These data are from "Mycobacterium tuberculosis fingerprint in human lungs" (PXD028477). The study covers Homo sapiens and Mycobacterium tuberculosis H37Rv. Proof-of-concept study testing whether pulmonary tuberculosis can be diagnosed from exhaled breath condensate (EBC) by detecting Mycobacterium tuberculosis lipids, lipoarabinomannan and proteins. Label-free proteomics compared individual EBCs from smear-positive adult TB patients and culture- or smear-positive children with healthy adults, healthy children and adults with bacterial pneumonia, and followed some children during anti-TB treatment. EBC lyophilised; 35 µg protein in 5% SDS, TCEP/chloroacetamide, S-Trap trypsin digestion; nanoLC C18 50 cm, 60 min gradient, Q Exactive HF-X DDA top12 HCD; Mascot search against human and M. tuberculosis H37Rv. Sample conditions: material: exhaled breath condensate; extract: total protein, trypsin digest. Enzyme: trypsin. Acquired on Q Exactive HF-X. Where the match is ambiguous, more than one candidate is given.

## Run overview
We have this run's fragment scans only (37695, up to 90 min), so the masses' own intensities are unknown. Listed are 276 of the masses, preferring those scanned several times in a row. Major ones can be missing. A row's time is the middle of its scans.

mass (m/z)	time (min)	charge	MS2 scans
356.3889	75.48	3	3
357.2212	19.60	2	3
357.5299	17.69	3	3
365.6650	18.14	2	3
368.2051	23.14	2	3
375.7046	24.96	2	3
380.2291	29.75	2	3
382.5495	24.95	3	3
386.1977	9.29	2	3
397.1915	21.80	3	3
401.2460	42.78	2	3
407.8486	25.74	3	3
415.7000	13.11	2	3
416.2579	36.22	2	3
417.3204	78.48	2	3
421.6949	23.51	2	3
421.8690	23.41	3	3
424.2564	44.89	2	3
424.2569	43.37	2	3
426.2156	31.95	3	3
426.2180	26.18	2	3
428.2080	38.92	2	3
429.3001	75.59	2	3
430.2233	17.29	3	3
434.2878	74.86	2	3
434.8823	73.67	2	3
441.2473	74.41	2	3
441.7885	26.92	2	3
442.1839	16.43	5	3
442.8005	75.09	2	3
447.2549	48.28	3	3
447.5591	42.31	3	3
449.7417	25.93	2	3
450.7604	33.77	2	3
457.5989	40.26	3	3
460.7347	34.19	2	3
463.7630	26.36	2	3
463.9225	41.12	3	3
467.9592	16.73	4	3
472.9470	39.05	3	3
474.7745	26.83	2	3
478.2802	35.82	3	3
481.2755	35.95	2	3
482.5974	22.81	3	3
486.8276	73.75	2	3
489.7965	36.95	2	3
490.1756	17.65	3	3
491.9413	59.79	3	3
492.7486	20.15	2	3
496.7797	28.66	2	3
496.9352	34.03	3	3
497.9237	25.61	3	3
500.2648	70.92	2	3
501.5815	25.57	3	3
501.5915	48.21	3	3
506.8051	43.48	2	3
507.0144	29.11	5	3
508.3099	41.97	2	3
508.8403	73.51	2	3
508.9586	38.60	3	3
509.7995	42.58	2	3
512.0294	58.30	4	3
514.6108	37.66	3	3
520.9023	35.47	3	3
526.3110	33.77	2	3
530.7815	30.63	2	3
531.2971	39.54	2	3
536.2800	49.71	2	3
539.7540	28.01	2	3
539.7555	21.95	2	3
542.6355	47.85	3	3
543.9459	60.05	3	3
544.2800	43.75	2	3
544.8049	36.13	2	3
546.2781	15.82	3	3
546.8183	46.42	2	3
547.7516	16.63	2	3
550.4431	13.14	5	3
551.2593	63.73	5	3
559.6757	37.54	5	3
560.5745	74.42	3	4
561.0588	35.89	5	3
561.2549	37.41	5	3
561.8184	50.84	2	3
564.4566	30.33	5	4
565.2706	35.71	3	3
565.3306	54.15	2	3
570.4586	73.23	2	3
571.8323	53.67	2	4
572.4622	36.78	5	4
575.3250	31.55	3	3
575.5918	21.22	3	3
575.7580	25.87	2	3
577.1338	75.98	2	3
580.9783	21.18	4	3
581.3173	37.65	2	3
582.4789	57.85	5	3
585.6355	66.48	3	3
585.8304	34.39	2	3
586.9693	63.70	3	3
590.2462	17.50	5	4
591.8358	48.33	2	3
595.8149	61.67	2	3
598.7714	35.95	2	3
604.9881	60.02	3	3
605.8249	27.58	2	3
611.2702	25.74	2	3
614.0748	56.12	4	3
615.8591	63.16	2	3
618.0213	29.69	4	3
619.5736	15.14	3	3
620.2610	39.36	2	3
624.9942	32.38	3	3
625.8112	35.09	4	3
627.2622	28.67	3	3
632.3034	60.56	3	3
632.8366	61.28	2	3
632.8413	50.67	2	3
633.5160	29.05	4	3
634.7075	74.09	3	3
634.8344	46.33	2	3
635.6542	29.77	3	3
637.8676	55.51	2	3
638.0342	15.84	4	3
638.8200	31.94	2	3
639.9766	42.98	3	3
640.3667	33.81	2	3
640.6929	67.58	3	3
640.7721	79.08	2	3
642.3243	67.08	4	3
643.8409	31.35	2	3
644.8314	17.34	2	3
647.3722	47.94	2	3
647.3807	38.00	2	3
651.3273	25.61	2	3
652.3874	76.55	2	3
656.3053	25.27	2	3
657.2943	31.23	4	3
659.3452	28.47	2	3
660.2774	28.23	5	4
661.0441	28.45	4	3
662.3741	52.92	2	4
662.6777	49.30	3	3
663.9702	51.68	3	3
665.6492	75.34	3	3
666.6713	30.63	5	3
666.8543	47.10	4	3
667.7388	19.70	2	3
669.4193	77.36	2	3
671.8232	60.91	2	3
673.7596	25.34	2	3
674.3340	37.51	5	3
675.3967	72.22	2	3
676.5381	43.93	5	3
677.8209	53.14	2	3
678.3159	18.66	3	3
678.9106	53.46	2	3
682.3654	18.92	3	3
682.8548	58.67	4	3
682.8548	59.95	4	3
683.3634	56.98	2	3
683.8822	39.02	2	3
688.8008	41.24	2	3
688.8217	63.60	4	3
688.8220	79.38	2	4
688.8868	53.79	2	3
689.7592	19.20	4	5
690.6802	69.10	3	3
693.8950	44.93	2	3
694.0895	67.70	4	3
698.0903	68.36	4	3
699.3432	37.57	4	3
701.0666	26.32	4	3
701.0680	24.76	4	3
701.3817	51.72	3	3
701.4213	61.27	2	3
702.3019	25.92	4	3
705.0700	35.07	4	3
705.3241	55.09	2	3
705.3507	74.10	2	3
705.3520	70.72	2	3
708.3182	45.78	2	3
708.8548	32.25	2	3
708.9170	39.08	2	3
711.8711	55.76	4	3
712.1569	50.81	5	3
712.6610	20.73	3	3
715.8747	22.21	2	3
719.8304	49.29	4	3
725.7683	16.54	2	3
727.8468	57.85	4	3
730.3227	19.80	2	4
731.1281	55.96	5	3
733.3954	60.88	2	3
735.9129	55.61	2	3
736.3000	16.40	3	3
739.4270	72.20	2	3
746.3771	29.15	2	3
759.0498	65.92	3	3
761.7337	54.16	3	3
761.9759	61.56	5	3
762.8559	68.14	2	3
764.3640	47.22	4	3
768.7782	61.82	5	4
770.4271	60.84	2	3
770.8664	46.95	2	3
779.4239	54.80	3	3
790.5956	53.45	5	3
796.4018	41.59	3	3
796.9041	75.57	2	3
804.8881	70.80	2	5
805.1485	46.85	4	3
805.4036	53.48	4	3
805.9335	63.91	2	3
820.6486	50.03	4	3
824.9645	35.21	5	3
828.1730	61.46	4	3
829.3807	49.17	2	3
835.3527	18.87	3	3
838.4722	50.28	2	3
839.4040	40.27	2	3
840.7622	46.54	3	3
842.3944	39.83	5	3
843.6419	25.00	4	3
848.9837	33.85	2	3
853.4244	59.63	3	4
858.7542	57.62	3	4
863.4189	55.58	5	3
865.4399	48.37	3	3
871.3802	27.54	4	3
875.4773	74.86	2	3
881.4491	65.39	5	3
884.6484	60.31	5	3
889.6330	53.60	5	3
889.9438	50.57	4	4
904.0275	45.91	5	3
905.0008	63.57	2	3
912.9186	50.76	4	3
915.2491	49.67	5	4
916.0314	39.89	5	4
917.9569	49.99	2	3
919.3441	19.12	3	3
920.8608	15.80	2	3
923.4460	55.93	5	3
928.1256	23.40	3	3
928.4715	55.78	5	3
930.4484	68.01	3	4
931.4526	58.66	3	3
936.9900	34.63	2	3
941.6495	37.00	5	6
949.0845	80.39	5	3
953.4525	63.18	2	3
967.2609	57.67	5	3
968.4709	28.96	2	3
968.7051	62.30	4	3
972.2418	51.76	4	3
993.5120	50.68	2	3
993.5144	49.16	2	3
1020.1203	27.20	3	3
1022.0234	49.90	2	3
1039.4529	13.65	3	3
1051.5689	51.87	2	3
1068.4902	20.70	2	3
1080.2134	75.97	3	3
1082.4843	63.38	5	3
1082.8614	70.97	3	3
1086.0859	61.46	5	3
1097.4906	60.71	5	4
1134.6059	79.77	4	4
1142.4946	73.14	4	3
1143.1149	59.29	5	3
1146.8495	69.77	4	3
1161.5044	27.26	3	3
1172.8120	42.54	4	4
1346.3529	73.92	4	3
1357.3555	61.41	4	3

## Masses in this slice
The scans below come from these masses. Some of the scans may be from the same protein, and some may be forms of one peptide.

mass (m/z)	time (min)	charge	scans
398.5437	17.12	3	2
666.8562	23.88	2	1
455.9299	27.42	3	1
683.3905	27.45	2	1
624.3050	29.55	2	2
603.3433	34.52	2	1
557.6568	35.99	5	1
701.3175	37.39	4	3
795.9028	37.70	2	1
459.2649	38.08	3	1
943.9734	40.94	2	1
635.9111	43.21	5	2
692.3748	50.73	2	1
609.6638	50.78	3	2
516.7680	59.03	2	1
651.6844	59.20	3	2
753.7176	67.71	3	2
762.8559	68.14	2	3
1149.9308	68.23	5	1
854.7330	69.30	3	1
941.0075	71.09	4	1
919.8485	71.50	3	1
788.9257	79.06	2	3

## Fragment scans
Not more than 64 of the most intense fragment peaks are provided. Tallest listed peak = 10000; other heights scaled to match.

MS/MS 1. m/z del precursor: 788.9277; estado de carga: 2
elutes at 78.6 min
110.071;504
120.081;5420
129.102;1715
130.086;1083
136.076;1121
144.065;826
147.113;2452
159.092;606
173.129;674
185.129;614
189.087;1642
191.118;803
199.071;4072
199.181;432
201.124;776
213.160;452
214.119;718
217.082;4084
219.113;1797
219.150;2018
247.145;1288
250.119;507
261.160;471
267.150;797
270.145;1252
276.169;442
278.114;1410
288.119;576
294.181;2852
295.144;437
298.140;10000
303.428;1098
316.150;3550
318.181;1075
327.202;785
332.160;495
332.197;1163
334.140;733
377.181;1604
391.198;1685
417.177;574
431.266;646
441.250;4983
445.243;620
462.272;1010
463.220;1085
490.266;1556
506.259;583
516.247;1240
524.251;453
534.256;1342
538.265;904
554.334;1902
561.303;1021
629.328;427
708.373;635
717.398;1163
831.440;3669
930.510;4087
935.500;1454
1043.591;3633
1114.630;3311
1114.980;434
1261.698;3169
Match: DTVFALVNYIFFK (prob. 99%)
Source protein: Alpha-1-antitrypsin (SERPINA1, P01009)
Annotated peaks: 120.081 [imm F]; 129.102 [y_1-H2O]; 130.086 [y_1-NH3]; 136.076 [imm Y]; 147.113 [y_1]; 173.129 [internal TV-CO]; 185.129 [internal AL]; 189.087 [a_2]; 191.118 [internal FA-CO]; 199.071 [b_2-H2O]; 201.124 [internal TV]; 213.160 [internal LV]; 214.119 [internal VN]; 217.082 [b_2]; 219.113 [internal FA]; 219.150 [internal VF-CO]; 247.145 [internal VF]; 250.119 [internal NY-CO]; 261.160 [internal IF]; 267.150 [internal FF-CO]; 276.169 [y_2-H2O]; 278.114 [internal NY]; 294.181 [y_2]; 295.144 [internal FF]; 298.140 [b_3-H2O]; 316.150 [b_3]; 318.181 [internal VFA]; 327.202 [internal LVN]; 332.197 [internal FAL]; 377.181 [internal VNY]; 391.198 [internal NYI]; 431.266 [internal VFAL]; 441.250 [y_3]; 463.220 [b_4]; 490.266 [internal LVNY]; 506.259 [a_5]; 516.247 [b_5-H2O]; 534.256 [b_5]; 538.265 [internal NYIF]; 554.334 [y_4]; 629.328 [b_6-H2O]; 717.398 [y_5]; 831.440 [y_6]; 930.510 [y_7]; 1043.591 [y_8]; 1114.630 [y_9]; 1261.698 [y_10]

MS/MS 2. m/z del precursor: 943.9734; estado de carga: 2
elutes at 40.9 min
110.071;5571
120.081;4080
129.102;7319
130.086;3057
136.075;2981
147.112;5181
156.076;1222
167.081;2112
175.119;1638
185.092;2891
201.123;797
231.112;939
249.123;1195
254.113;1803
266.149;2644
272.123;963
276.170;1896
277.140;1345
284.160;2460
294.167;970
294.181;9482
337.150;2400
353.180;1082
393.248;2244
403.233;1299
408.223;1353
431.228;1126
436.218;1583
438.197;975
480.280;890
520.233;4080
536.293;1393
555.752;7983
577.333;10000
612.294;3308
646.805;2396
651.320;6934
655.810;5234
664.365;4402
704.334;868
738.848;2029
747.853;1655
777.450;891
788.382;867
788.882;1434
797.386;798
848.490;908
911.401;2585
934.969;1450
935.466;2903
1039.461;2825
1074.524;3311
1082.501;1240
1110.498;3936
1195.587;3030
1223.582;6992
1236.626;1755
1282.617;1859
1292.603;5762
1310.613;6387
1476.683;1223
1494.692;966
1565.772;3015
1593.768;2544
Match: HRLEDMEQALSPSVFK (prob. 99%)
Source protein: Plasma protease C1 inhibitor (SERPING1, P05155)
Annotated peaks: 110.071 [imm H]; 120.081 [imm F]; 129.102 [y_1-H2O]; 130.086 [y_1-NH3]; 147.112 [y_1]; 167.081 [internal SP-H2O]; 185.092 [internal SP]; 201.123 [internal LS]; 254.113 [internal SPS-H2O]; 266.149 [internal PSV-H2O]; 272.123 [internal SPS]; 276.170 [y_2-H2O]; 277.140 [b_2-NH3]; 284.160 [internal PSV]; 294.167 [b_2]; 294.181 [y_2]; 393.248 [y_3]; 431.228 [internal PSVF]; 480.280 [y_4]; 520.233 [b_8(2+)]; 536.293 [b_4]; 555.752 [b_9(2+)]; 577.333 [y_5]; 612.294 [b_10(2+)]; 646.805 [b_11-H2O(2+)]; 651.320 [b_5]; 655.810 [b_11(2+)]; 664.365 [y_6]; 704.334 [b_12(2+)]; 738.848 [b_13-H2O(2+)]; 747.853 [b_13(2+)]; 777.450 [y_7]; 788.382 [b_14-H2O(2+)]; 788.882 [b_14-H2O(2+) M+1]; 797.386 [b_14(2+)]; 848.490 [y_8]; 911.401 [b_7]; 934.969 [parent-H2O(2+)]; 935.466 [parent-NH3(2+)]; 1039.461 [b_8]; 1082.501 [a_9]; 1110.498 [b_9]; 1195.587 [a_10]; 1223.582 [b_10]; 1236.626 [y_11]; 1282.617 [a_11]; 1292.603 [b_11-H2O]; 1310.613 [b_11]; 1476.683 [b_13-H2O]; 1494.692 [b_13]; 1565.772 [a_14]; 1593.768 [b_14]

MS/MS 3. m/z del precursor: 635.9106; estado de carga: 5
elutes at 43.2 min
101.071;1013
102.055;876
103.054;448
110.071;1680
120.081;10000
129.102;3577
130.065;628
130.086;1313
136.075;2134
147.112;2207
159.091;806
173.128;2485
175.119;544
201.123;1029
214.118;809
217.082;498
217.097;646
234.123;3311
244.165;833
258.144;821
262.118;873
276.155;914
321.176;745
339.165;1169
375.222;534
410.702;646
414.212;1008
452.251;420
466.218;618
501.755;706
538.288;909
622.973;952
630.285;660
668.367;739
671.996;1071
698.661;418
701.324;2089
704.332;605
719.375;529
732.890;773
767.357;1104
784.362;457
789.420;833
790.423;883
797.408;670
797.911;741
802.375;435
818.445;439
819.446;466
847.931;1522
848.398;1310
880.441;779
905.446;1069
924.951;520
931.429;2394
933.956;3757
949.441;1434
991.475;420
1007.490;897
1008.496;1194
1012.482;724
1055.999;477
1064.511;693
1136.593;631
Match: LYHSEAFTVNFGDTEEAKKQINDYVEK (prob. 99%)
Source protein: Alpha-1-antitrypsin (SERPINA1, P01009)
Annotated peaks: 101.071 [imm Q]; 102.055 [imm E]; 110.071 [imm H]; 120.081 [imm F]; 129.102 [y_1-H2O]; 130.086 [y_1-NH3]; 136.075 [imm Y]; 147.112 [y_1]; 173.128 [internal TV-CO]; 201.123 [internal TV]; 214.118 [internal VN]; 217.082 [internal SE]; 234.123 [internal NF-CO]; 258.144 [y_2-H2O]; 262.118 [internal NF]; 276.155 [y_2]; 375.222 [y_3]; 414.212 [b_3]; 466.218 [b_8-H2O(2+)]; 538.288 [y_4]; 622.973 [y_16(3+)]; 630.285 [b_5]; 668.367 [y_11(2+)]; 671.996 [y_17(3+)]; 701.324 [b_6]; 732.890 [y_12(2+)]; 767.357 [y_6]; 797.408 [y_13(2+)]; 797.911 [y_13(2+) M+1]; 847.931 [y_14(2+)]; 848.398 [b_7]; 880.441 [y_7]; 905.446 [y_15(2+)]; 924.951 [y_16-H2O(2+)]; 931.429 [b_8-H2O]; 933.956 [y_16(2+)]; 949.441 [b_8]; 991.475 [y_8-NH3]; 1007.490 [y_17(2+)]; 1008.496 [y_8]; 1055.999 [y_18-NH3(2+)]; 1064.511 [y_18(2+)]; 1136.593 [y_9]

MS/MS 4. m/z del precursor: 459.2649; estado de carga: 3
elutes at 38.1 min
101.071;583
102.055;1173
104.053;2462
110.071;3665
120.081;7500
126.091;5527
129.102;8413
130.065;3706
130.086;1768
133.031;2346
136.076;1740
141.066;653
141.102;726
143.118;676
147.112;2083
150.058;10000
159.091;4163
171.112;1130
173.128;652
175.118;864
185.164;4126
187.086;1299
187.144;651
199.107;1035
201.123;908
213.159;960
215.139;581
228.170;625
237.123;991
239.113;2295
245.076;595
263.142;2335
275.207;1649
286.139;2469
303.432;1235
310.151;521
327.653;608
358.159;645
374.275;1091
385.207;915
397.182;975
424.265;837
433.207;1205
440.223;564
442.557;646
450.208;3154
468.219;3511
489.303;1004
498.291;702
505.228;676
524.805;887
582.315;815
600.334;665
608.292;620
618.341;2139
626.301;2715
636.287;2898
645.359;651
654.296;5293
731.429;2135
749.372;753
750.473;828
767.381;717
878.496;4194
Match: LVDK(ac)FLEDVKK (prob. 90%)
Source protein: Alpha-1-antitrypsin (SERPINA1, P01009)
Annotated peaks: 102.055 [imm E]; 120.081 [imm F]; 126.091 [imm K(ac)-NH3]; 129.102 [y_1-H2O]; 130.086 [y_1-NH3]; 143.118 [imm K(ac)]; 147.112 [y_1]; 185.164 [a_2]; 213.159 [b_2]; 275.207 [y_2]; 358.159 [internal LED]; 374.275 [y_3]; 385.207 [internal VDK(ac)]; 433.207 [internal DK(ac)F]; 489.303 [y_4]; 498.291 [b_4]; 505.228 [internal FLED]; 524.805 [y_8(2+)]; 582.315 [y_9(2+)]; 600.334 [y_5-H2O]; 618.341 [y_5]; 645.359 [b_5]; 731.429 [y_6]; 878.496 [y_7]

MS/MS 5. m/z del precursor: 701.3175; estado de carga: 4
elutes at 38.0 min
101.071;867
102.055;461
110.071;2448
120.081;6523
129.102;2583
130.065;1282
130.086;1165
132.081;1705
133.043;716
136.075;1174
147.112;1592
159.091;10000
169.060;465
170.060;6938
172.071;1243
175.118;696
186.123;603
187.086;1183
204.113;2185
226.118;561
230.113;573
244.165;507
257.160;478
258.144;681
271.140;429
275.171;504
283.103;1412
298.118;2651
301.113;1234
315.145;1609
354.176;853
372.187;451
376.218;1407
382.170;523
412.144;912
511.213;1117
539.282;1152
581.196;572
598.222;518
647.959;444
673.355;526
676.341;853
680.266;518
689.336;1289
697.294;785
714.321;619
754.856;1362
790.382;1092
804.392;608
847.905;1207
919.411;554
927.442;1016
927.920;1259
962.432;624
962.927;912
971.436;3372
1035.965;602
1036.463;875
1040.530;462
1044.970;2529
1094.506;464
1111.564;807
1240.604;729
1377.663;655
Match: WQEGNVFSC(cam)SVMHEALHNHYTQK (prob. 99%)
Source protein: Immunoglobulin heavy constant gamma 4 (IGHG4, P01861)
Annotated peaks: 101.071 [imm Q]; 102.055 [imm E]; 110.071 [imm H]; 120.081 [imm F]; 129.102 [y_1-H2O]; 130.086 [y_1-NH3]; 133.043 [imm C(cam)]; 136.075 [imm Y]; 147.112 [y_1]; 159.091 [imm W]; 172.071 [internal GN]; 226.118 [y_5(3+)]; 230.113 [internal TQ]; 257.160 [y_2-H2O]; 258.144 [y_2-NH3]; 271.140 [internal GNV]; 275.171 [y_2]; 283.103 [internal EGN-H2O]; 298.118 [b_2-NH3]; 301.113 [internal EGN]; 315.145 [b_2]; 376.218 [y_3]; 539.282 [y_4]; 598.222 [b_5-NH3]; 647.959 [y_16(3+)]; 676.341 [y_5]; 689.336 [y_11(2+)]; 697.294 [b_6-NH3]; 714.321 [b_6]; 754.856 [y_12(2+)]; 790.382 [y_6]; 804.392 [y_13(2+)]; 847.905 [y_14(2+)]; 919.411 [y_15-NH3(2+)]; 927.442 [y_7]; 927.920 [y_15(2+)]; 962.432 [y_16-H2O(2+)]; 962.927 [y_16-NH3(2+)]; 971.436 [y_16(2+)]; 1035.965 [y_17-H2O(2+)]; 1036.463 [y_17-NH3(2+)]; 1040.530 [y_8]; 1044.970 [y_17(2+)]; 1094.506 [y_18(2+)]; 1111.564 [y_9]; 1240.604 [y_10]; 1377.663 [y_11]

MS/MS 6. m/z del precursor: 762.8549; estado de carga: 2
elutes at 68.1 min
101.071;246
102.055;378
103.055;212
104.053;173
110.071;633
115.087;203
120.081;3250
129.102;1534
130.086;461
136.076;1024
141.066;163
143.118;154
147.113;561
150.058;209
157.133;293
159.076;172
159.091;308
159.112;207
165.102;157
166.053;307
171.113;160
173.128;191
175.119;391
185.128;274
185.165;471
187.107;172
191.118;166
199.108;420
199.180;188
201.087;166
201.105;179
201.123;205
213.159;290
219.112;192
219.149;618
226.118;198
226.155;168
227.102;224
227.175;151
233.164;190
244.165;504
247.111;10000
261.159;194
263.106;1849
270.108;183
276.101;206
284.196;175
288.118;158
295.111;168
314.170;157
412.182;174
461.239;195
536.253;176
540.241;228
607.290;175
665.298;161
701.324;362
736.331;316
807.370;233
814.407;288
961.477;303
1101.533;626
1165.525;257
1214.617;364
Match: GTEAAGAM(ox)FLEAIPM (prob. 55%)
Source protein: Alpha-1-antitrypsin (SERPINA1, P01009), if the peptide is right
Annotated peaks: 102.055 [imm E]; 104.053 [imm M]; 120.081 [imm F]; 141.066 [b_2-H2O]; 150.058 [y_1]; 157.133 [internal AI-CO]; 159.076 [b_2]; 185.128 [internal AI]; 201.087 [internal EA]; 233.164 [internal FL-CO]; 247.111 [y_2]; 261.159 [internal FL]; 270.108 [b_3-H2O]; 276.101 [internal GAM(ox)]; 288.118 [b_3]; 295.111 [internal M(ox)F]; 314.170 [internal LEA]; 412.182 [b_5-H2O]; 461.239 [internal FLEA]; 540.241 [b_7-H2O]; 1165.525 [b_12]

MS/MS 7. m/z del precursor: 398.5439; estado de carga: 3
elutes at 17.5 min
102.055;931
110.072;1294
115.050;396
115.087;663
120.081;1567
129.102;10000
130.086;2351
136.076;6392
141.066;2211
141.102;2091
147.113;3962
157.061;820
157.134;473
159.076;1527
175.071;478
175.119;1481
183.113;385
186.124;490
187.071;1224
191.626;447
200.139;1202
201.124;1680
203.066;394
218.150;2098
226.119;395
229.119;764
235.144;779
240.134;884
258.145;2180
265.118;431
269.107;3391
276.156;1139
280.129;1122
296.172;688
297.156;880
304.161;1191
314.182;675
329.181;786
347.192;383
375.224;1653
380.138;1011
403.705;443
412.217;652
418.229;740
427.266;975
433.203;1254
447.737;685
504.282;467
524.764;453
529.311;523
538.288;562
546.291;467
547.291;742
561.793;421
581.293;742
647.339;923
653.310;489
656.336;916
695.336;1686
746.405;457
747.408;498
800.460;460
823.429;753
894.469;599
Compared with scan 3, this peptide measures about 1981.91 Da lighter. The peaks in common include that scan's y_1, y_2, y_3 and y_4.
Match: K(cam)QINDYVEK (prob. 70%) / (cam)-KQINDYVEK (prob. 20%)
Source protein: Alpha-1-antitrypsin (SERPINA1, P01009)
Annotated peaks (best match): 102.055 [imm E]; 129.102 [y_1-H2O]; 130.086 [y_1-NH3]; 136.076 [imm Y]; 147.113 [y_1]; 258.145 [y_2-H2O]; 276.156 [y_2]; 296.172 [b_2-H2O]; 297.156 [b_2-NH3]; 314.182 [b_2]; 375.224 [y_3]; 427.266 [b_3]; 538.288 [y_4]; 653.310 [y_5]; 656.336 [b_5]

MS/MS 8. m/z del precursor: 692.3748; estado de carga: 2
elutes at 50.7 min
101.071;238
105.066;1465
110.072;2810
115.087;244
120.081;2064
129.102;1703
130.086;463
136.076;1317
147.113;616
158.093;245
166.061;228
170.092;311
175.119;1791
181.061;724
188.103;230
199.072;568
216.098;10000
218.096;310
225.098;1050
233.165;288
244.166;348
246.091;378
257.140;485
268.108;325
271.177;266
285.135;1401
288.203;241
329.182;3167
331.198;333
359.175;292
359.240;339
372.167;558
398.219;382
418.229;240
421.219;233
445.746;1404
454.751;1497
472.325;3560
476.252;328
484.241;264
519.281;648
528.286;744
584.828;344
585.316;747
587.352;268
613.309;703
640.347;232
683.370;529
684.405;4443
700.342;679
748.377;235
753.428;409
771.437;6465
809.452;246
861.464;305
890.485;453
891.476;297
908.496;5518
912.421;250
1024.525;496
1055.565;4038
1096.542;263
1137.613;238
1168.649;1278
Match: SQIFHSPDLAIR (prob. 99%)
Source protein: Plasma protease C1 inhibitor (SERPING1, P05155)
Annotated peaks: 101.071 [imm Q]; 110.072 [imm H]; 120.081 [imm F]; 158.093 [y_1-NH3]; 175.119 [y_1]; 188.103 [a_2]; 199.072 [b_2-NH3]; 216.098 [b_2]; 225.098 [internal HS]; 257.140 [internal FH-CO]; 271.177 [y_2-NH3]; 285.135 [internal FH]; 288.203 [y_2]; 329.182 [b_3]; 359.240 [y_3]; 372.167 [internal FHS]; 398.219 [internal IFH]; 445.746 [y_8-H2O(2+)]; 454.751 [y_8(2+)]; 472.325 [y_4]; 476.252 [b_4]; 519.281 [y_9-H2O(2+)]; 528.286 [y_9(2+)]; 584.828 [y_10(2+)]; 585.316 [a_5]; 587.352 [y_5]; 613.309 [b_5]; 640.347 [y_11-NH3(2+)]; 683.370 [parent-H2O(2+)]; 684.405 [y_6]; 700.342 [b_6]; 753.428 [y_7-H2O]; 771.437 [y_7]; 890.485 [y_8-H2O]; 891.476 [y_8-NH3]; 908.496 [y_8]; 912.421 [b_8]; 1055.565 [y_9]; 1096.542 [b_10]; 1168.649 [y_10]

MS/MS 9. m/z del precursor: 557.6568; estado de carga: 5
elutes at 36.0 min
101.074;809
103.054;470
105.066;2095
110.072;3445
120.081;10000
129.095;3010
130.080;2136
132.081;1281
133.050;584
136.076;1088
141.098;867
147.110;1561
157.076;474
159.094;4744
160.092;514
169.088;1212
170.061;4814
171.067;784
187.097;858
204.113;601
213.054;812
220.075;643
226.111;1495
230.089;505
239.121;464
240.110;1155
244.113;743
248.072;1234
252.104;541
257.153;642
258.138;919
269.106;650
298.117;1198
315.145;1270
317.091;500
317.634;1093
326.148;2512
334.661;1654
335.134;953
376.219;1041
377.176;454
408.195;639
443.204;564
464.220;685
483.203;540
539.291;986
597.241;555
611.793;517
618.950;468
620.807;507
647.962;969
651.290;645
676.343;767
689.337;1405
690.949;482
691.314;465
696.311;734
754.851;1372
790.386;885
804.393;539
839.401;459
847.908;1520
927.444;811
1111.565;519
Against scan 5, this peptide measures about 17.99 Da lighter. The peaks in common include that scan's y_6, y_7, y_9, y_11(2+), y_12(2+), y_13(2+), y_14(2+) and y_16(3+). Shifted by that mass: that scan's b_6 to 696.311.
Match: WQE(-h2o)GNVFSC(cam)SVMHEALHNHYTQK (prob. 85%)
Source protein: Immunoglobulin heavy constant gamma 4 (IGHG4, P01861)
Annotated peaks: 110.072 [imm H]; 120.081 [imm F]; 136.076 [imm Y]; 147.110 [y_1]; 159.094 [imm W]; 220.075 [internal SC(cam)-CO]; 248.072 [internal SC(cam)]; 269.106 [internal MH]; 298.117 [b_2-NH3]; 315.145 [b_2]; 376.219 [y_3]; 483.203 [b_4]; 597.241 [b_5]; 618.950 [y_15(3+)]; 620.807 [y_10(2+)]; 647.962 [y_16(3+)]; 676.343 [y_5]; 689.337 [y_11(2+)]; 696.311 [b_6]; 754.851 [y_12(2+)]; 790.386 [y_6]; 804.393 [y_13(2+)]; 839.401 [y_14-NH3(2+)]; 847.908 [y_14(2+)]; 927.444 [y_7]; 1111.565 [y_9]

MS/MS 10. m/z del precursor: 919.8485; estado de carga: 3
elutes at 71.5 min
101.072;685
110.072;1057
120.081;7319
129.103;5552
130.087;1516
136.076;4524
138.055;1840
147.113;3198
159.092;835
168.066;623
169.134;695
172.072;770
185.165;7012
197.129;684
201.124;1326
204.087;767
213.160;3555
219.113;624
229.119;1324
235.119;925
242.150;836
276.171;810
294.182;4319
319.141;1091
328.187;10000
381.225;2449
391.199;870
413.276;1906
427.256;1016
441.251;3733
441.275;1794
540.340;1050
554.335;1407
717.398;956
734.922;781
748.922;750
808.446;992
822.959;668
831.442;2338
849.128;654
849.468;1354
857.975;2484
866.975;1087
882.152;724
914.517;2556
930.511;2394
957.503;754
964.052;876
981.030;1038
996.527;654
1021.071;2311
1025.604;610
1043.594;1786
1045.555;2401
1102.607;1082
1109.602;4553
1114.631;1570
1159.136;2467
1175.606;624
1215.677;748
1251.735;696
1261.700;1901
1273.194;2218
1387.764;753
Compared with scan 1, this peptide measures about 1180.68 Da heavier. The peaks in common include scan 1's y_3, y_4, y_5, y_6, y_7, y_8, y_9 and y_10.
Match: IVDLVKELDRDTVFALVNYIFFK (prob. 99%)
Source protein: Alpha-1-antitrypsin (SERPINA1, P01009)
Annotated peaks: 120.081 [imm F]; 129.103 [y_1-H2O]; 130.087 [y_1-NH3]; 136.076 [imm Y]; 147.113 [y_1]; 185.165 [a_2]; 201.124 [internal TV]; 213.160 [b_2]; 219.113 [internal FA]; 229.119 [internal DL]; 276.171 [y_2-H2O]; 294.182 [y_2]; 328.187 [b_3]; 391.199 [internal NYI]; 413.276 [a_4]; 427.256 [internal VDLV]; 441.251 [y_3]; 441.275 [b_4]; 540.340 [b_5]; 554.335 [y_4]; 717.398 [y_5]; 748.922 [b_13(2+)]; 831.442 [y_6]; 849.128 [y_21(3+)]; 849.468 [b_15-NH3(2+)]; 857.975 [b_15(2+)]; 866.975 [y_14(2+)]; 882.152 [y_22(3+)]; 914.517 [b_16(2+)]; 930.511 [y_7]; 964.052 [b_17(2+)]; 981.030 [y_16(2+)]; 1021.071 [b_18(2+)]; 1043.594 [y_8]; 1045.555 [y_17(2+)]; 1102.607 [b_19(2+)]; 1109.602 [y_18(2+)]; 1114.631 [y_9]; 1159.136 [b_20(2+)]; 1215.677 [y_20(2+)]; 1261.700 [y_10]; 1273.194 [y_21(2+)]

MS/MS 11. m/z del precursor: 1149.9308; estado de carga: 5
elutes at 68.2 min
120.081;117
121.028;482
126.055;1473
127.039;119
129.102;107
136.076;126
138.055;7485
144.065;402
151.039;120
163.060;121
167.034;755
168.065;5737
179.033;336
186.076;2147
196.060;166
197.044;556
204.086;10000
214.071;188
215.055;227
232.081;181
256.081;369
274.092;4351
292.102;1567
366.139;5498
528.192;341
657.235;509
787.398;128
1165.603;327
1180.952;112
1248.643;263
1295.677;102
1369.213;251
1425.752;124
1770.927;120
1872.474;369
Match: not identified

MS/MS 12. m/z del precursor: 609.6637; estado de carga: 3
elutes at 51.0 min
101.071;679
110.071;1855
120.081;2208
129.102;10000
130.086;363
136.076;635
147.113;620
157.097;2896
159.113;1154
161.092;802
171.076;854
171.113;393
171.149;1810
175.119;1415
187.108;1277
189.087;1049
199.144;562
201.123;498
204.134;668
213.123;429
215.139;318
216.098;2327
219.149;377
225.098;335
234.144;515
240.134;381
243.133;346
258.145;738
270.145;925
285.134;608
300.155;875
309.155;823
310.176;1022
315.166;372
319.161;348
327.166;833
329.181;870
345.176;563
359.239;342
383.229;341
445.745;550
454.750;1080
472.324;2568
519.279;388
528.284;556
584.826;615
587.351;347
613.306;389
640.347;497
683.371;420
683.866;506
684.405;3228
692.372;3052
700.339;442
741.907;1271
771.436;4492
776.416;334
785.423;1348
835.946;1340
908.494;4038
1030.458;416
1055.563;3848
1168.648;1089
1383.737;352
Against scan 8, the neutral mass is about 443.23 Da heavier. Recurring here: that scan's y_6, y_7, y_8, y_8(2+), y_9, y_9(2+), y_10 and y_10(2+).
Match: GVTSVSQIFHSPDLAIR (prob. 99%)
Source protein: Plasma protease C1 inhibitor (SERPING1, P05155)
Annotated peaks: 101.071 [imm Q]; 110.071 [imm H]; 120.081 [imm F]; 129.102 [a_2]; 157.097 [b_2]; 159.113 [internal SV-CO]; 161.092 [internal TS-CO]; 171.076 [internal TS-H2O]; 175.119 [y_1]; 187.108 [internal SV]; 189.087 [internal TS]; 201.123 [internal VT]; 216.098 [internal SQ]; 225.098 [internal HS]; 240.134 [b_3-H2O]; 258.145 [b_3]; 285.134 [internal FH]; 300.155 [internal DLA]; 315.166 [internal VSQ]; 327.166 [b_4-H2O]; 329.181 [internal SQI]; 345.176 [b_4]; 359.239 [y_3]; 445.745 [y_8-H2O(2+)]; 454.750 [y_8(2+)]; 472.324 [y_4]; 519.279 [y_9-H2O(2+)]; 528.284 [y_9(2+)]; 584.826 [y_10(2+)]; 587.351 [y_5]; 640.347 [y_11-NH3(2+)]; 683.371 [y_12-H2O(2+)]; 684.405 [y_6]; 692.372 [y_12(2+)]; 741.907 [y_13(2+)]; 771.436 [y_7]; 776.416 [y_14-H2O(2+)]; 785.423 [y_14(2+)]; 835.946 [y_15(2+)]; 908.494 [y_8]; 1055.563 [y_9]; 1168.648 [y_10]; 1383.737 [y_12]

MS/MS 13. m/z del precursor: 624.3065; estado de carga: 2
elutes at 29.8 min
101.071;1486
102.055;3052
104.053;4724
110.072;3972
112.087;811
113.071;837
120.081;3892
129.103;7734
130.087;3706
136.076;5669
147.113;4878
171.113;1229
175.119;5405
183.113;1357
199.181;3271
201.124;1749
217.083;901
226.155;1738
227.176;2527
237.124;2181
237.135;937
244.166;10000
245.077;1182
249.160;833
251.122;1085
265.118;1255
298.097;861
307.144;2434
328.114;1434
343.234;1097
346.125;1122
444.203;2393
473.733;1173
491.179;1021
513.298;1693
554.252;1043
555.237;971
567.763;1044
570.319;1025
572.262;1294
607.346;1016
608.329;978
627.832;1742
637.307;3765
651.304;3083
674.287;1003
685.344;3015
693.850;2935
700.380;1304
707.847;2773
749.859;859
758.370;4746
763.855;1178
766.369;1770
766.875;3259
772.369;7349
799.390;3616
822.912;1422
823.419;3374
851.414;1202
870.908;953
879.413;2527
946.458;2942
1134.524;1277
Match: LGMFNIQHC(cam)K (prob. 99%)
Source protein: Alpha-1-antitrypsin (SERPINA1, P01009)
Annotated peaks: 101.071 [imm Q]; 104.053 [imm M]; 110.072 [imm H]; 120.081 [imm F]; 129.103 [y_1-H2O]; 130.087 [y_1-NH3]; 147.113 [y_1]; 171.113 [b_2]; 307.144 [y_2]; 444.203 [y_3]; 473.733 [y_7(2+)]; 554.252 [y_4-H2O]; 555.237 [y_4-NH3]; 567.763 [y_9(2+)]; 572.262 [y_4]; 685.344 [y_5]; 799.390 [y_6]; 946.458 [y_7]; 1134.524 [y_9]

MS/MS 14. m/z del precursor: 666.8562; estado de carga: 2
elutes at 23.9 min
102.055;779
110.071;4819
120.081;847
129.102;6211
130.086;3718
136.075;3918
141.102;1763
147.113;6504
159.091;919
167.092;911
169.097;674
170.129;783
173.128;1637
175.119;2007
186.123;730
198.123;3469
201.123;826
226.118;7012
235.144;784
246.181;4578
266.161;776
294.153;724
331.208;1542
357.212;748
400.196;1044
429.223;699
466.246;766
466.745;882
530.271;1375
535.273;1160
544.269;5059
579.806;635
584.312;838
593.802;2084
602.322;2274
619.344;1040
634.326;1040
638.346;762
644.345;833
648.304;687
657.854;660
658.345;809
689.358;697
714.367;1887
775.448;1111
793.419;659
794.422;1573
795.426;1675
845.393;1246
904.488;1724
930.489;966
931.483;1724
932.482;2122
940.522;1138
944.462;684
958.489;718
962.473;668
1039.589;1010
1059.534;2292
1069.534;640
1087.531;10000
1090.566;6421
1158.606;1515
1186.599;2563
Match: GK(cam)WERPFEVK (prob. 70%)
Source protein: Alpha-1-antitrypsin (SERPINA1, P01009), if the peptide is right
Annotated peaks: 102.055 [imm E]; 120.081 [imm F]; 129.102 [y_1-H2O]; 130.086 [y_1-NH3]; 147.113 [y_1]; 159.091 [imm W]; 226.118 [b_2-NH3]; 246.181 [y_2]; 357.212 [y_3-H2O]; 429.223 [b_3]; 530.271 [internal ERPF]; 544.269 [b_8(2+)]; 593.802 [b_9(2+)]; 602.322 [y_5-NH3]; 619.344 [y_5]; 638.346 [y_9(2+)]; 657.854 [parent-H2O(2+)]; 658.345 [parent-NH3(2+)]; 714.367 [b_5]; 775.448 [y_6]; 904.488 [y_7]; 930.489 [a_7]; 958.489 [b_7]; 1059.534 [a_8]; 1087.531 [b_8]; 1090.566 [y_8]; 1158.606 [a_9]; 1186.599 [b_9]

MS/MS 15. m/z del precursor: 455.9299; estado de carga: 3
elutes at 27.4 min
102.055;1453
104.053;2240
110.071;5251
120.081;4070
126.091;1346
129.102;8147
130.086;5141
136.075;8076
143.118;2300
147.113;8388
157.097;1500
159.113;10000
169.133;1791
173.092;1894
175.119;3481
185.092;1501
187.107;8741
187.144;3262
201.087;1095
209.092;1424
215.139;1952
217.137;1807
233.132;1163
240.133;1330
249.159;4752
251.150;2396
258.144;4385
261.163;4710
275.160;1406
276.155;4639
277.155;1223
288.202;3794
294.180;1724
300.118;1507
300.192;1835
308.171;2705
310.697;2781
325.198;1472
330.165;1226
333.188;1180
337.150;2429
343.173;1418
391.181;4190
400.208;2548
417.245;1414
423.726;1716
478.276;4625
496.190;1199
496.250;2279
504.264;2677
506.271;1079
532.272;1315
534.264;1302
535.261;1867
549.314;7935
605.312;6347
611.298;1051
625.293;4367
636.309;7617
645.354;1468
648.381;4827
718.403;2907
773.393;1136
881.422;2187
Match: AVHK(ac)AVLTIDEK (prob. 90%)
Source protein: Alpha-1-antitrypsin (SERPINA1, P01009)
Annotated peaks: 102.055 [imm E]; 110.071 [imm H]; 126.091 [imm K(ac)-NH3]; 129.102 [y_1-H2O]; 130.086 [y_1-NH3]; 143.118 [a_2]; 147.113 [y_1]; 258.144 [y_2-H2O]; 275.160 [b_5(2+)]; 276.155 [y_2]; 308.171 [b_3]; 330.165 [internal TID]; 391.181 [y_3]; 478.276 [b_4]; 504.264 [y_4]; 549.314 [b_5]; 605.312 [y_5]; 648.381 [b_6]; 718.403 [y_6]

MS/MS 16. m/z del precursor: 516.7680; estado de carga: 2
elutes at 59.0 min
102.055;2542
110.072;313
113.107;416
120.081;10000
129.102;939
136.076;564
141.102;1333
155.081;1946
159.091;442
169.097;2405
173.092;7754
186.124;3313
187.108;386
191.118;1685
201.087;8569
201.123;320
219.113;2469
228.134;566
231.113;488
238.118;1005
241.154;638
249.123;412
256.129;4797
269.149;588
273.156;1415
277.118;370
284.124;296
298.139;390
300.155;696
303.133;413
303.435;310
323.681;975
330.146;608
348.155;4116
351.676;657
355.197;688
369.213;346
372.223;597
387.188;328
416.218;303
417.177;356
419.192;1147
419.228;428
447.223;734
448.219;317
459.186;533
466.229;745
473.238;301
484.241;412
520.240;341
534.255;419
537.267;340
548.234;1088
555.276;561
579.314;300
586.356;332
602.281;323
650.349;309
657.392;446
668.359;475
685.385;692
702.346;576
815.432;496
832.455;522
Match: no peptide assigned

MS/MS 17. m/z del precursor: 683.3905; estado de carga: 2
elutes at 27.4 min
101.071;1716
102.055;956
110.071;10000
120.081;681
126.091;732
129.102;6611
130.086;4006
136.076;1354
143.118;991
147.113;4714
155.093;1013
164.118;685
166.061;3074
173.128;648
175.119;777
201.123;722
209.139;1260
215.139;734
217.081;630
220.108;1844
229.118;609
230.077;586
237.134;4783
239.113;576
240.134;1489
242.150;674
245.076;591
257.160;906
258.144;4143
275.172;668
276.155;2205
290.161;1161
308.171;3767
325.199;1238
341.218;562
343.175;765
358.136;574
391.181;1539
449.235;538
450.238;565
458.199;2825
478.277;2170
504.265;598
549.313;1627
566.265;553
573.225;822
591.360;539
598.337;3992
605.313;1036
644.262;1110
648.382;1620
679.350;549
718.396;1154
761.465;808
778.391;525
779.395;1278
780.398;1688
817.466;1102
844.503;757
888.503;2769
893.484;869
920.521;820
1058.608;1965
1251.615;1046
Same neutral mass as scan 15, in a different charge state and at about the same time. The peaks in common include that scan's b_5, b_6, y_1, y_2, y_3, y_4, y_5 and y_6.
Match: AVHK(ac)AVLTIDEK (prob. 90%)
Source protein: Alpha-1-antitrypsin (SERPINA1, P01009)
Annotated peaks: 102.055 [imm E]; 110.071 [imm H]; 126.091 [imm K(ac)-NH3]; 129.102 [y_1-H2O]; 130.086 [y_1-NH3]; 143.118 [a_2]; 147.113 [y_1]; 201.123 [internal ID-CO]; 209.139 [internal VH-CO]; 215.139 [internal LT]; 217.081 [internal DE-CO]; 229.118 [internal ID]; 237.134 [internal VH]; 242.150 [internal K(ac)A]; 245.076 [internal DE]; 258.144 [y_2-H2O]; 276.155 [y_2]; 290.161 [b_3-H2O]; 308.171 [b_3]; 341.218 [internal K(ac)AV]; 391.181 [y_3]; 478.277 [b_4]; 504.265 [y_4]; 549.313 [b_5]; 598.337 [y_10(2+)]; 605.313 [y_5]; 648.382 [b_6]; 718.396 [y_6]; 761.465 [b_7]; 817.466 [y_7]; 844.503 [b_8-H2O]; 888.503 [y_8]; 1058.608 [y_9]

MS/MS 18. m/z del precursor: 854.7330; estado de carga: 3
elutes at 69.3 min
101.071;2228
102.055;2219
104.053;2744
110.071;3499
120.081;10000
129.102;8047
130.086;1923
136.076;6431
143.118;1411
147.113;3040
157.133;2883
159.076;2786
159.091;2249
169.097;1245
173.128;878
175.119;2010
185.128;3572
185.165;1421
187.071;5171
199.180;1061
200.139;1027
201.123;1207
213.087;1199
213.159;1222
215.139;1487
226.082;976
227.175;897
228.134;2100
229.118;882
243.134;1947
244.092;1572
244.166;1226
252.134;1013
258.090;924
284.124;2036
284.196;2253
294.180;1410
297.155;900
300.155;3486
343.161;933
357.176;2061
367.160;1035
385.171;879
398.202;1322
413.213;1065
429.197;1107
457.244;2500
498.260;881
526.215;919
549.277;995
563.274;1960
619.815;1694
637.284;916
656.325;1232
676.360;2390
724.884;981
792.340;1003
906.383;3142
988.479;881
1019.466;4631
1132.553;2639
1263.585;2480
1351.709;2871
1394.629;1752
Match: DALENIDPATQMMILNC(cys)IYFK (prob. 85%)
Source protein: Heparin cofactor 2 (SERPIND1, P05546)
Annotated peaks: 101.071 [imm Q]; 102.055 [imm E]; 104.053 [imm M]; 120.081 [imm F]; 129.102 [y_1-H2O]; 130.086 [y_1-NH3]; 136.076 [imm Y]; 147.113 [y_1]; 157.133 [internal AL-CO]; 159.076 [a_2]; 169.097 [internal PA]; 185.128 [internal AL]; 187.071 [b_2]; 199.180 [internal IL-CO]; 200.139 [internal NI-CO]; 201.123 [internal ID-CO]; 213.087 [internal DP]; 215.139 [internal LE-CO]; 226.082 [internal EN-H2O]; 227.175 [internal IL]; 228.134 [internal NI]; 229.118 [internal ID]; 243.134 [internal LE]; 244.092 [internal EN]; 284.124 [internal DPA]; 294.180 [y_2]; 300.155 [b_3]; 343.161 [internal NID]; 357.176 [internal LEN]; 385.171 [internal DPAT]; 398.202 [internal PATQ]; 429.197 [b_4]; 457.244 [y_3]; 526.215 [b_5-NH3]; 656.325 [b_6]; 792.340 [y_5]; 906.383 [y_6]; 1019.466 [y_7]; 1132.553 [y_8]; 1263.585 [y_9]; 1394.629 [y_10]

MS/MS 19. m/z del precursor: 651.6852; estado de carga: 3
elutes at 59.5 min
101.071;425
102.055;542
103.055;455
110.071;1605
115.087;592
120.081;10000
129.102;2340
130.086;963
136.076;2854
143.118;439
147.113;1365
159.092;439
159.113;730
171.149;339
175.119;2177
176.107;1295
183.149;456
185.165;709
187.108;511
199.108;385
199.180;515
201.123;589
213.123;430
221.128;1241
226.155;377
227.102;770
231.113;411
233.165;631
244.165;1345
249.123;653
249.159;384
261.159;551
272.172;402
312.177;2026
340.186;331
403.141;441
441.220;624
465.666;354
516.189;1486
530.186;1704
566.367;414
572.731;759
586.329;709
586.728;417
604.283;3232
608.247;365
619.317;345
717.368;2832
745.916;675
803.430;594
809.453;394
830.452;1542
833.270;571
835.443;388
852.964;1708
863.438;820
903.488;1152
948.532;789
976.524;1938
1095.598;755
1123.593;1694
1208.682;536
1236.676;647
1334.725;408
Match: FTVDRPFLFLIYEHR (prob. 99%)
Source protein: Heparin cofactor 2 (SERPIND1, P05546)
Annotated peaks: 102.055 [imm E]; 110.071 [imm H]; 120.081 [imm F]; 136.076 [imm Y]; 175.119 [y_1]; 201.123 [internal TV]; 221.128 [a_2]; 231.113 [b_2-H2O]; 233.165 [internal FL-CO]; 249.123 [b_2]; 261.159 [internal FL]; 312.177 [y_2]; 441.220 [y_3]; 604.283 [y_4]; 619.317 [b_5]; 717.368 [y_5]; 745.916 [y_11(2+)]; 803.430 [y_12(2+)]; 830.452 [y_6]; 835.443 [a_7]; 852.964 [y_13(2+)]; 863.438 [b_7]; 903.488 [y_14(2+)]; 948.532 [a_8]; 976.524 [b_8]; 1095.598 [a_9]; 1123.593 [b_9]; 1208.682 [a_10]; 1236.676 [b_10]; 1334.725 [y_10]

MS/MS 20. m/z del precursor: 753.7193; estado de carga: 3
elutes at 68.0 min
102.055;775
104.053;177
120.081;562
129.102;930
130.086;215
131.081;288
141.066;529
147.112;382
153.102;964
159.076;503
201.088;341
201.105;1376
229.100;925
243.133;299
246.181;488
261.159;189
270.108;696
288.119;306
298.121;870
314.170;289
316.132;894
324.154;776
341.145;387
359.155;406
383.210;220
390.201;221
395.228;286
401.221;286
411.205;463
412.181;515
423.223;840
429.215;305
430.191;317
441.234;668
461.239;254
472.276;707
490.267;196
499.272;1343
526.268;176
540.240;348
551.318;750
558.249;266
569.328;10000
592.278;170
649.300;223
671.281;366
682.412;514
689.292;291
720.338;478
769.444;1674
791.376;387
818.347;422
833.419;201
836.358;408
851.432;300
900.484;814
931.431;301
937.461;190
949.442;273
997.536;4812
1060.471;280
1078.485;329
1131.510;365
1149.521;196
Match: GTEAAGAMFLEAIPMSIPPEVK (prob. 99%)
Source protein: Alpha-1-antitrypsin (SERPINA1, P01009)
Annotated peaks: 102.055 [imm E]; 104.053 [imm M]; 120.081 [imm F]; 129.102 [y_1-H2O]; 130.086 [y_1-NH3]; 131.081 [a_2]; 141.066 [b_2-H2O]; 147.112 [y_1]; 159.076 [b_2]; 201.088 [internal EA]; 201.105 [internal PM-CO]; 229.100 [internal PM]; 243.133 [internal LE]; 246.181 [y_2]; 261.159 [internal FL]; 270.108 [b_3-H2O]; 288.119 [b_3]; 298.121 [internal PMS-H2O]; 314.170 [internal LEA]; 316.132 [internal PMS]; 324.154 [internal PPE]; 341.145 [b_4-H2O]; 359.155 [b_4]; 390.201 [internal FLE]; 395.228 [internal SIPP]; 412.181 [b_5-H2O]; 423.223 [internal PPEV]; 429.215 [internal IPMS]; 430.191 [b_5]; 461.239 [internal FLEA]; 472.276 [y_4]; 490.267 [y_9-H2O(2+)]; 499.272 [y_9(2+)]; 526.268 [internal PMSIP]; 540.240 [b_7-H2O]; 551.318 [y_5-H2O]; 558.249 [b_7]; 569.328 [y_5]; 671.281 [b_8-H2O]; 682.412 [y_6]; 689.292 [b_8]; 769.444 [y_7]; 818.347 [b_9-H2O]; 836.358 [b_9]; 900.484 [y_8]; 931.431 [b_10-H2O]; 949.442 [b_10]; 997.536 [y_9]; 1060.471 [b_11-H2O]; 1078.485 [b_11]; 1131.510 [b_12-H2O]; 1149.521 [b_12]

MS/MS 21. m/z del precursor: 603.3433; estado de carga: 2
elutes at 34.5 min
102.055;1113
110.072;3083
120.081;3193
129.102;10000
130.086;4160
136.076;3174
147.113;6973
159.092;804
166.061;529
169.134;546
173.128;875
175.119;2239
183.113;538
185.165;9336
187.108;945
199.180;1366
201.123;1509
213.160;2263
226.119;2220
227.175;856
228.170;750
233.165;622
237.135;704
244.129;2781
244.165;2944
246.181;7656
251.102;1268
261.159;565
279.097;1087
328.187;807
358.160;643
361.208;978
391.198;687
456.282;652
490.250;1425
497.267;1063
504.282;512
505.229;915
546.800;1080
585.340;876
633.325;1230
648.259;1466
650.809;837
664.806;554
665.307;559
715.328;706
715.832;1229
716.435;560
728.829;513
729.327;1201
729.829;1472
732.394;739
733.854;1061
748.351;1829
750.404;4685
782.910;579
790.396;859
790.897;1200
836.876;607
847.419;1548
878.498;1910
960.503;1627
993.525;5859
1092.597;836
Against scan 4, the neutral mass is about 170.10 Da lighter. Shared peaks include scan 4's b_2 and y_1. Moved by the same mass, divided by the ion's charge: that scan's b_4 to 328.187 (b_3 here), y_9(2+) to 497.267 (y_8(2+) here).
Match: LVDKFLEDVK (prob. 99%)
Source protein: Alpha-1-antitrypsin (SERPINA1, P01009)
Annotated peaks: 102.055 [imm E]; 120.081 [imm F]; 129.102 [y_1-H2O]; 130.086 [y_1-NH3]; 147.113 [y_1]; 185.165 [a_2]; 213.160 [b_2]; 228.170 [y_2-H2O]; 233.165 [internal FL-CO]; 244.129 [internal DK]; 246.181 [y_2]; 261.159 [internal FL]; 328.187 [b_3]; 358.160 [internal LED]; 361.208 [y_3]; 391.198 [internal DKF]; 456.282 [b_4]; 490.250 [y_4]; 497.267 [y_8(2+)]; 504.282 [internal DKFL]; 505.229 [internal FLED]; 546.800 [y_9(2+)]; 585.340 [b_5-H2O]; 716.435 [b_6]; 732.394 [y_6-H2O]; 750.404 [y_6]; 878.498 [y_7]; 960.503 [b_8]; 993.525 [y_8]; 1092.597 [y_9]

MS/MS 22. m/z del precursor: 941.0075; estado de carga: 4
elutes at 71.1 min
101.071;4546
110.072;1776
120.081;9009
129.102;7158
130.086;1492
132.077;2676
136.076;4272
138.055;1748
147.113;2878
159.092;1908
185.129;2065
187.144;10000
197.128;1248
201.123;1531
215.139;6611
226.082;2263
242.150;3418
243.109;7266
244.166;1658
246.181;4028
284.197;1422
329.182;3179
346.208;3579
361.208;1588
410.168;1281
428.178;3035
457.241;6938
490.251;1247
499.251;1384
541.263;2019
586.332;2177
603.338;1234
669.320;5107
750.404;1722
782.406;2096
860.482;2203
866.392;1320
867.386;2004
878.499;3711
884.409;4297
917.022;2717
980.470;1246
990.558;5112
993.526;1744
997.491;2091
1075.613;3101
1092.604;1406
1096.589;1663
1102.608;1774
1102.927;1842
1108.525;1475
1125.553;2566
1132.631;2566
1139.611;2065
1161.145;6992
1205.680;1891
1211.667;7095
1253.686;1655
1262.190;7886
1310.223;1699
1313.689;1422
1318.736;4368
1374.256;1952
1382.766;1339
Relative to scan 21, the neutral mass is about 2555.33 Da heavier. Shared peaks include that scan's y_1, y_2, y_3, y_4, y_6, y_7, y_8 and y_9.
Match: TLNQPDSQLQLTTGNGLFLSEGLKLVDKFLEDVK (prob. 99%)
Source protein: Alpha-1-antitrypsin (SERPINA1, P01009)
Annotated peaks: 101.071 [imm Q]; 120.081 [imm F]; 129.102 [y_1-H2O]; 130.086 [y_1-NH3]; 147.113 [y_1]; 187.144 [a_2]; 197.128 [b_2-H2O]; 201.123 [internal LS]; 215.139 [b_2]; 242.150 [internal QL]; 243.109 [internal NQ]; 246.181 [y_2]; 329.182 [b_3]; 361.208 [y_3]; 428.178 [internal QPDS]; 457.241 [b_4]; 490.251 [y_4]; 541.263 [internal PDSQL]; 603.338 [y_5]; 669.320 [b_6]; 750.404 [y_6]; 860.482 [y_15(2+)]; 867.386 [b_8-NH3]; 878.499 [y_7]; 884.409 [b_8]; 917.022 [y_16(2+)]; 980.470 [b_9-NH3]; 990.558 [y_17(2+)]; 993.526 [y_8]; 997.491 [b_9]; 1075.613 [y_19(2+)]; 1092.604 [y_9]; 1108.525 [b_10-NH3]; 1125.553 [b_10]; 1132.631 [y_20(2+)]; 1161.145 [y_21(2+)]; 1205.680 [y_10]; 1211.667 [y_22(2+)]; 1253.686 [y_23-NH3(2+)]; 1262.190 [y_23(2+)]; 1310.223 [y_24-NH3(2+)]; 1318.736 [y_24(2+)]; 1374.256 [y_25-NH3(2+)]; 1382.766 [y_25(2+)]

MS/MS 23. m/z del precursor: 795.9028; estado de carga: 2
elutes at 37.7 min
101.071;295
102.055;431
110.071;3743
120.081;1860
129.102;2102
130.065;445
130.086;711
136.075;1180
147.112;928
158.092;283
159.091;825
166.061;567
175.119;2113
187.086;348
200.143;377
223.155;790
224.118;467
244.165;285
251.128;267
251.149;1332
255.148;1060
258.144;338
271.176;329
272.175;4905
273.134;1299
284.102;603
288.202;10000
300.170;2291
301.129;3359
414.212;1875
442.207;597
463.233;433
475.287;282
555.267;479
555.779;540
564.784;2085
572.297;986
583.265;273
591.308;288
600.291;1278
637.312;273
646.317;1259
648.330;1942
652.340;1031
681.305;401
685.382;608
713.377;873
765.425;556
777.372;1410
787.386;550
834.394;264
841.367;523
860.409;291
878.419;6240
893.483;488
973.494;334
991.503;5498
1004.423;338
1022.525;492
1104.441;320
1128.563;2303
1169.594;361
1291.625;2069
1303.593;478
Match: WIYHLTEGSTDLR (prob. 99%)
Source protein: Apolipoprotein M (APOM, O95445)
Annotated peaks: 102.055 [imm E]; 110.071 [imm H]; 136.075 [imm Y]; 158.092 [y_1-NH3]; 159.091 [imm W]; 175.119 [y_1]; 223.155 [internal HL-CO]; 251.149 [internal HL]; 271.176 [y_2-NH3]; 272.175 [a_2]; 273.134 [internal YH-CO]; 288.202 [y_2]; 300.170 [b_2]; 301.129 [internal YH]; 414.212 [internal IYH]; 463.233 [b_3]; 555.779 [y_10-H2O(2+)]; 564.784 [y_10(2+)]; 572.297 [a_4]; 591.308 [y_5]; 600.291 [b_4]; 637.312 [y_11-H2O(2+)]; 646.317 [y_11(2+)]; 648.330 [y_6]; 685.382 [a_5]; 713.377 [b_5]; 777.372 [y_7]; 787.386 [parent-NH3(2+)]; 860.409 [y_8-H2O]; 878.419 [y_8]; 973.494 [y_9-H2O]; 991.503 [y_9]; 1128.563 [y_10]; 1291.625 [y_11]; 1303.593 [b_11]

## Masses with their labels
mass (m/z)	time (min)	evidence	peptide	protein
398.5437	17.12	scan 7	K(cam)QINDYVEK (site uncertain)	SERPINA1
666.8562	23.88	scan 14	GK(cam)WERPFEVK (uncertain)	SERPINA1, if the peptide is right
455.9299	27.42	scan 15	AVHK(ac)AVLTIDEK	SERPINA1
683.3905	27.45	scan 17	AVHK(ac)AVLTIDEK	SERPINA1
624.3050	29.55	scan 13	LGMFNIQHC(cam)K	SERPINA1
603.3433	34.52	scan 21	LVDKFLEDVK	SERPINA1
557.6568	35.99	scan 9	WQE(-h2o)GNVFSC(cam)SVMHEALHNHYTQK	IGHG4
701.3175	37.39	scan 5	WQEGNVFSC(cam)SVMHEALHNHYTQK	IGHG4
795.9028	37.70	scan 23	WIYHLTEGSTDLR	APOM
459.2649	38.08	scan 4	LVDK(ac)FLEDVKK	SERPINA1
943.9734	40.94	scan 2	HRLEDMEQALSPSVFK	SERPING1
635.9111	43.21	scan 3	LYHSEAFTVNFGDTEEAKKQINDYVEK	SERPINA1
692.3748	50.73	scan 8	SQIFHSPDLAIR	SERPING1
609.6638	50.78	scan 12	GVTSVSQIFHSPDLAIR	SERPING1
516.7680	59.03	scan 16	unlabelled	-
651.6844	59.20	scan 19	FTVDRPFLFLIYEHR	SERPIND1
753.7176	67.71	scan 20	GTEAAGAMFLEAIPMSIPPEVK	SERPINA1
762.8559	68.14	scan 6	GTEAAGAM(ox)FLEAIPM (uncertain)	SERPINA1, if the peptide is right
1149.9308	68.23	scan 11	unlabelled	-
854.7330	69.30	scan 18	DALENIDPATQMMILNC(cys)IYFK	SERPIND1
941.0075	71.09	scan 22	TLNQPDSQLQLTTGNGLFLSEGLKLVDKFLEDVK	SERPINA1
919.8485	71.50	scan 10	IVDLVKELDRDTVFALVNYIFFK	SERPINA1
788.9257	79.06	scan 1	DTVFALVNYIFFK	SERPINA1

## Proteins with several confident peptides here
- Scans 1, 3, 4, 7, 10, 13, 15, 17, 20, 21 and 22: 10 peptides of Alpha-1-antitrypsin (SERPINA1, P01009). These scans cover residues 126-187, 193-215, 248-257 and 356-389 of its 418 residues. Scans 6 and 14 may belong here too.
- Scans 2, 8 and 12: 3 peptides of Plasma protease C1 inhibitor (SERPING1, P05155). These scans cover residues 217-233 and 365-380 of its 500 residues.
- Scans 18 and 19: 2 peptides of Heparin cofactor 2 (SERPIND1, P05546). These scans cover residues 276-296 and 469-483 of its 499 residues.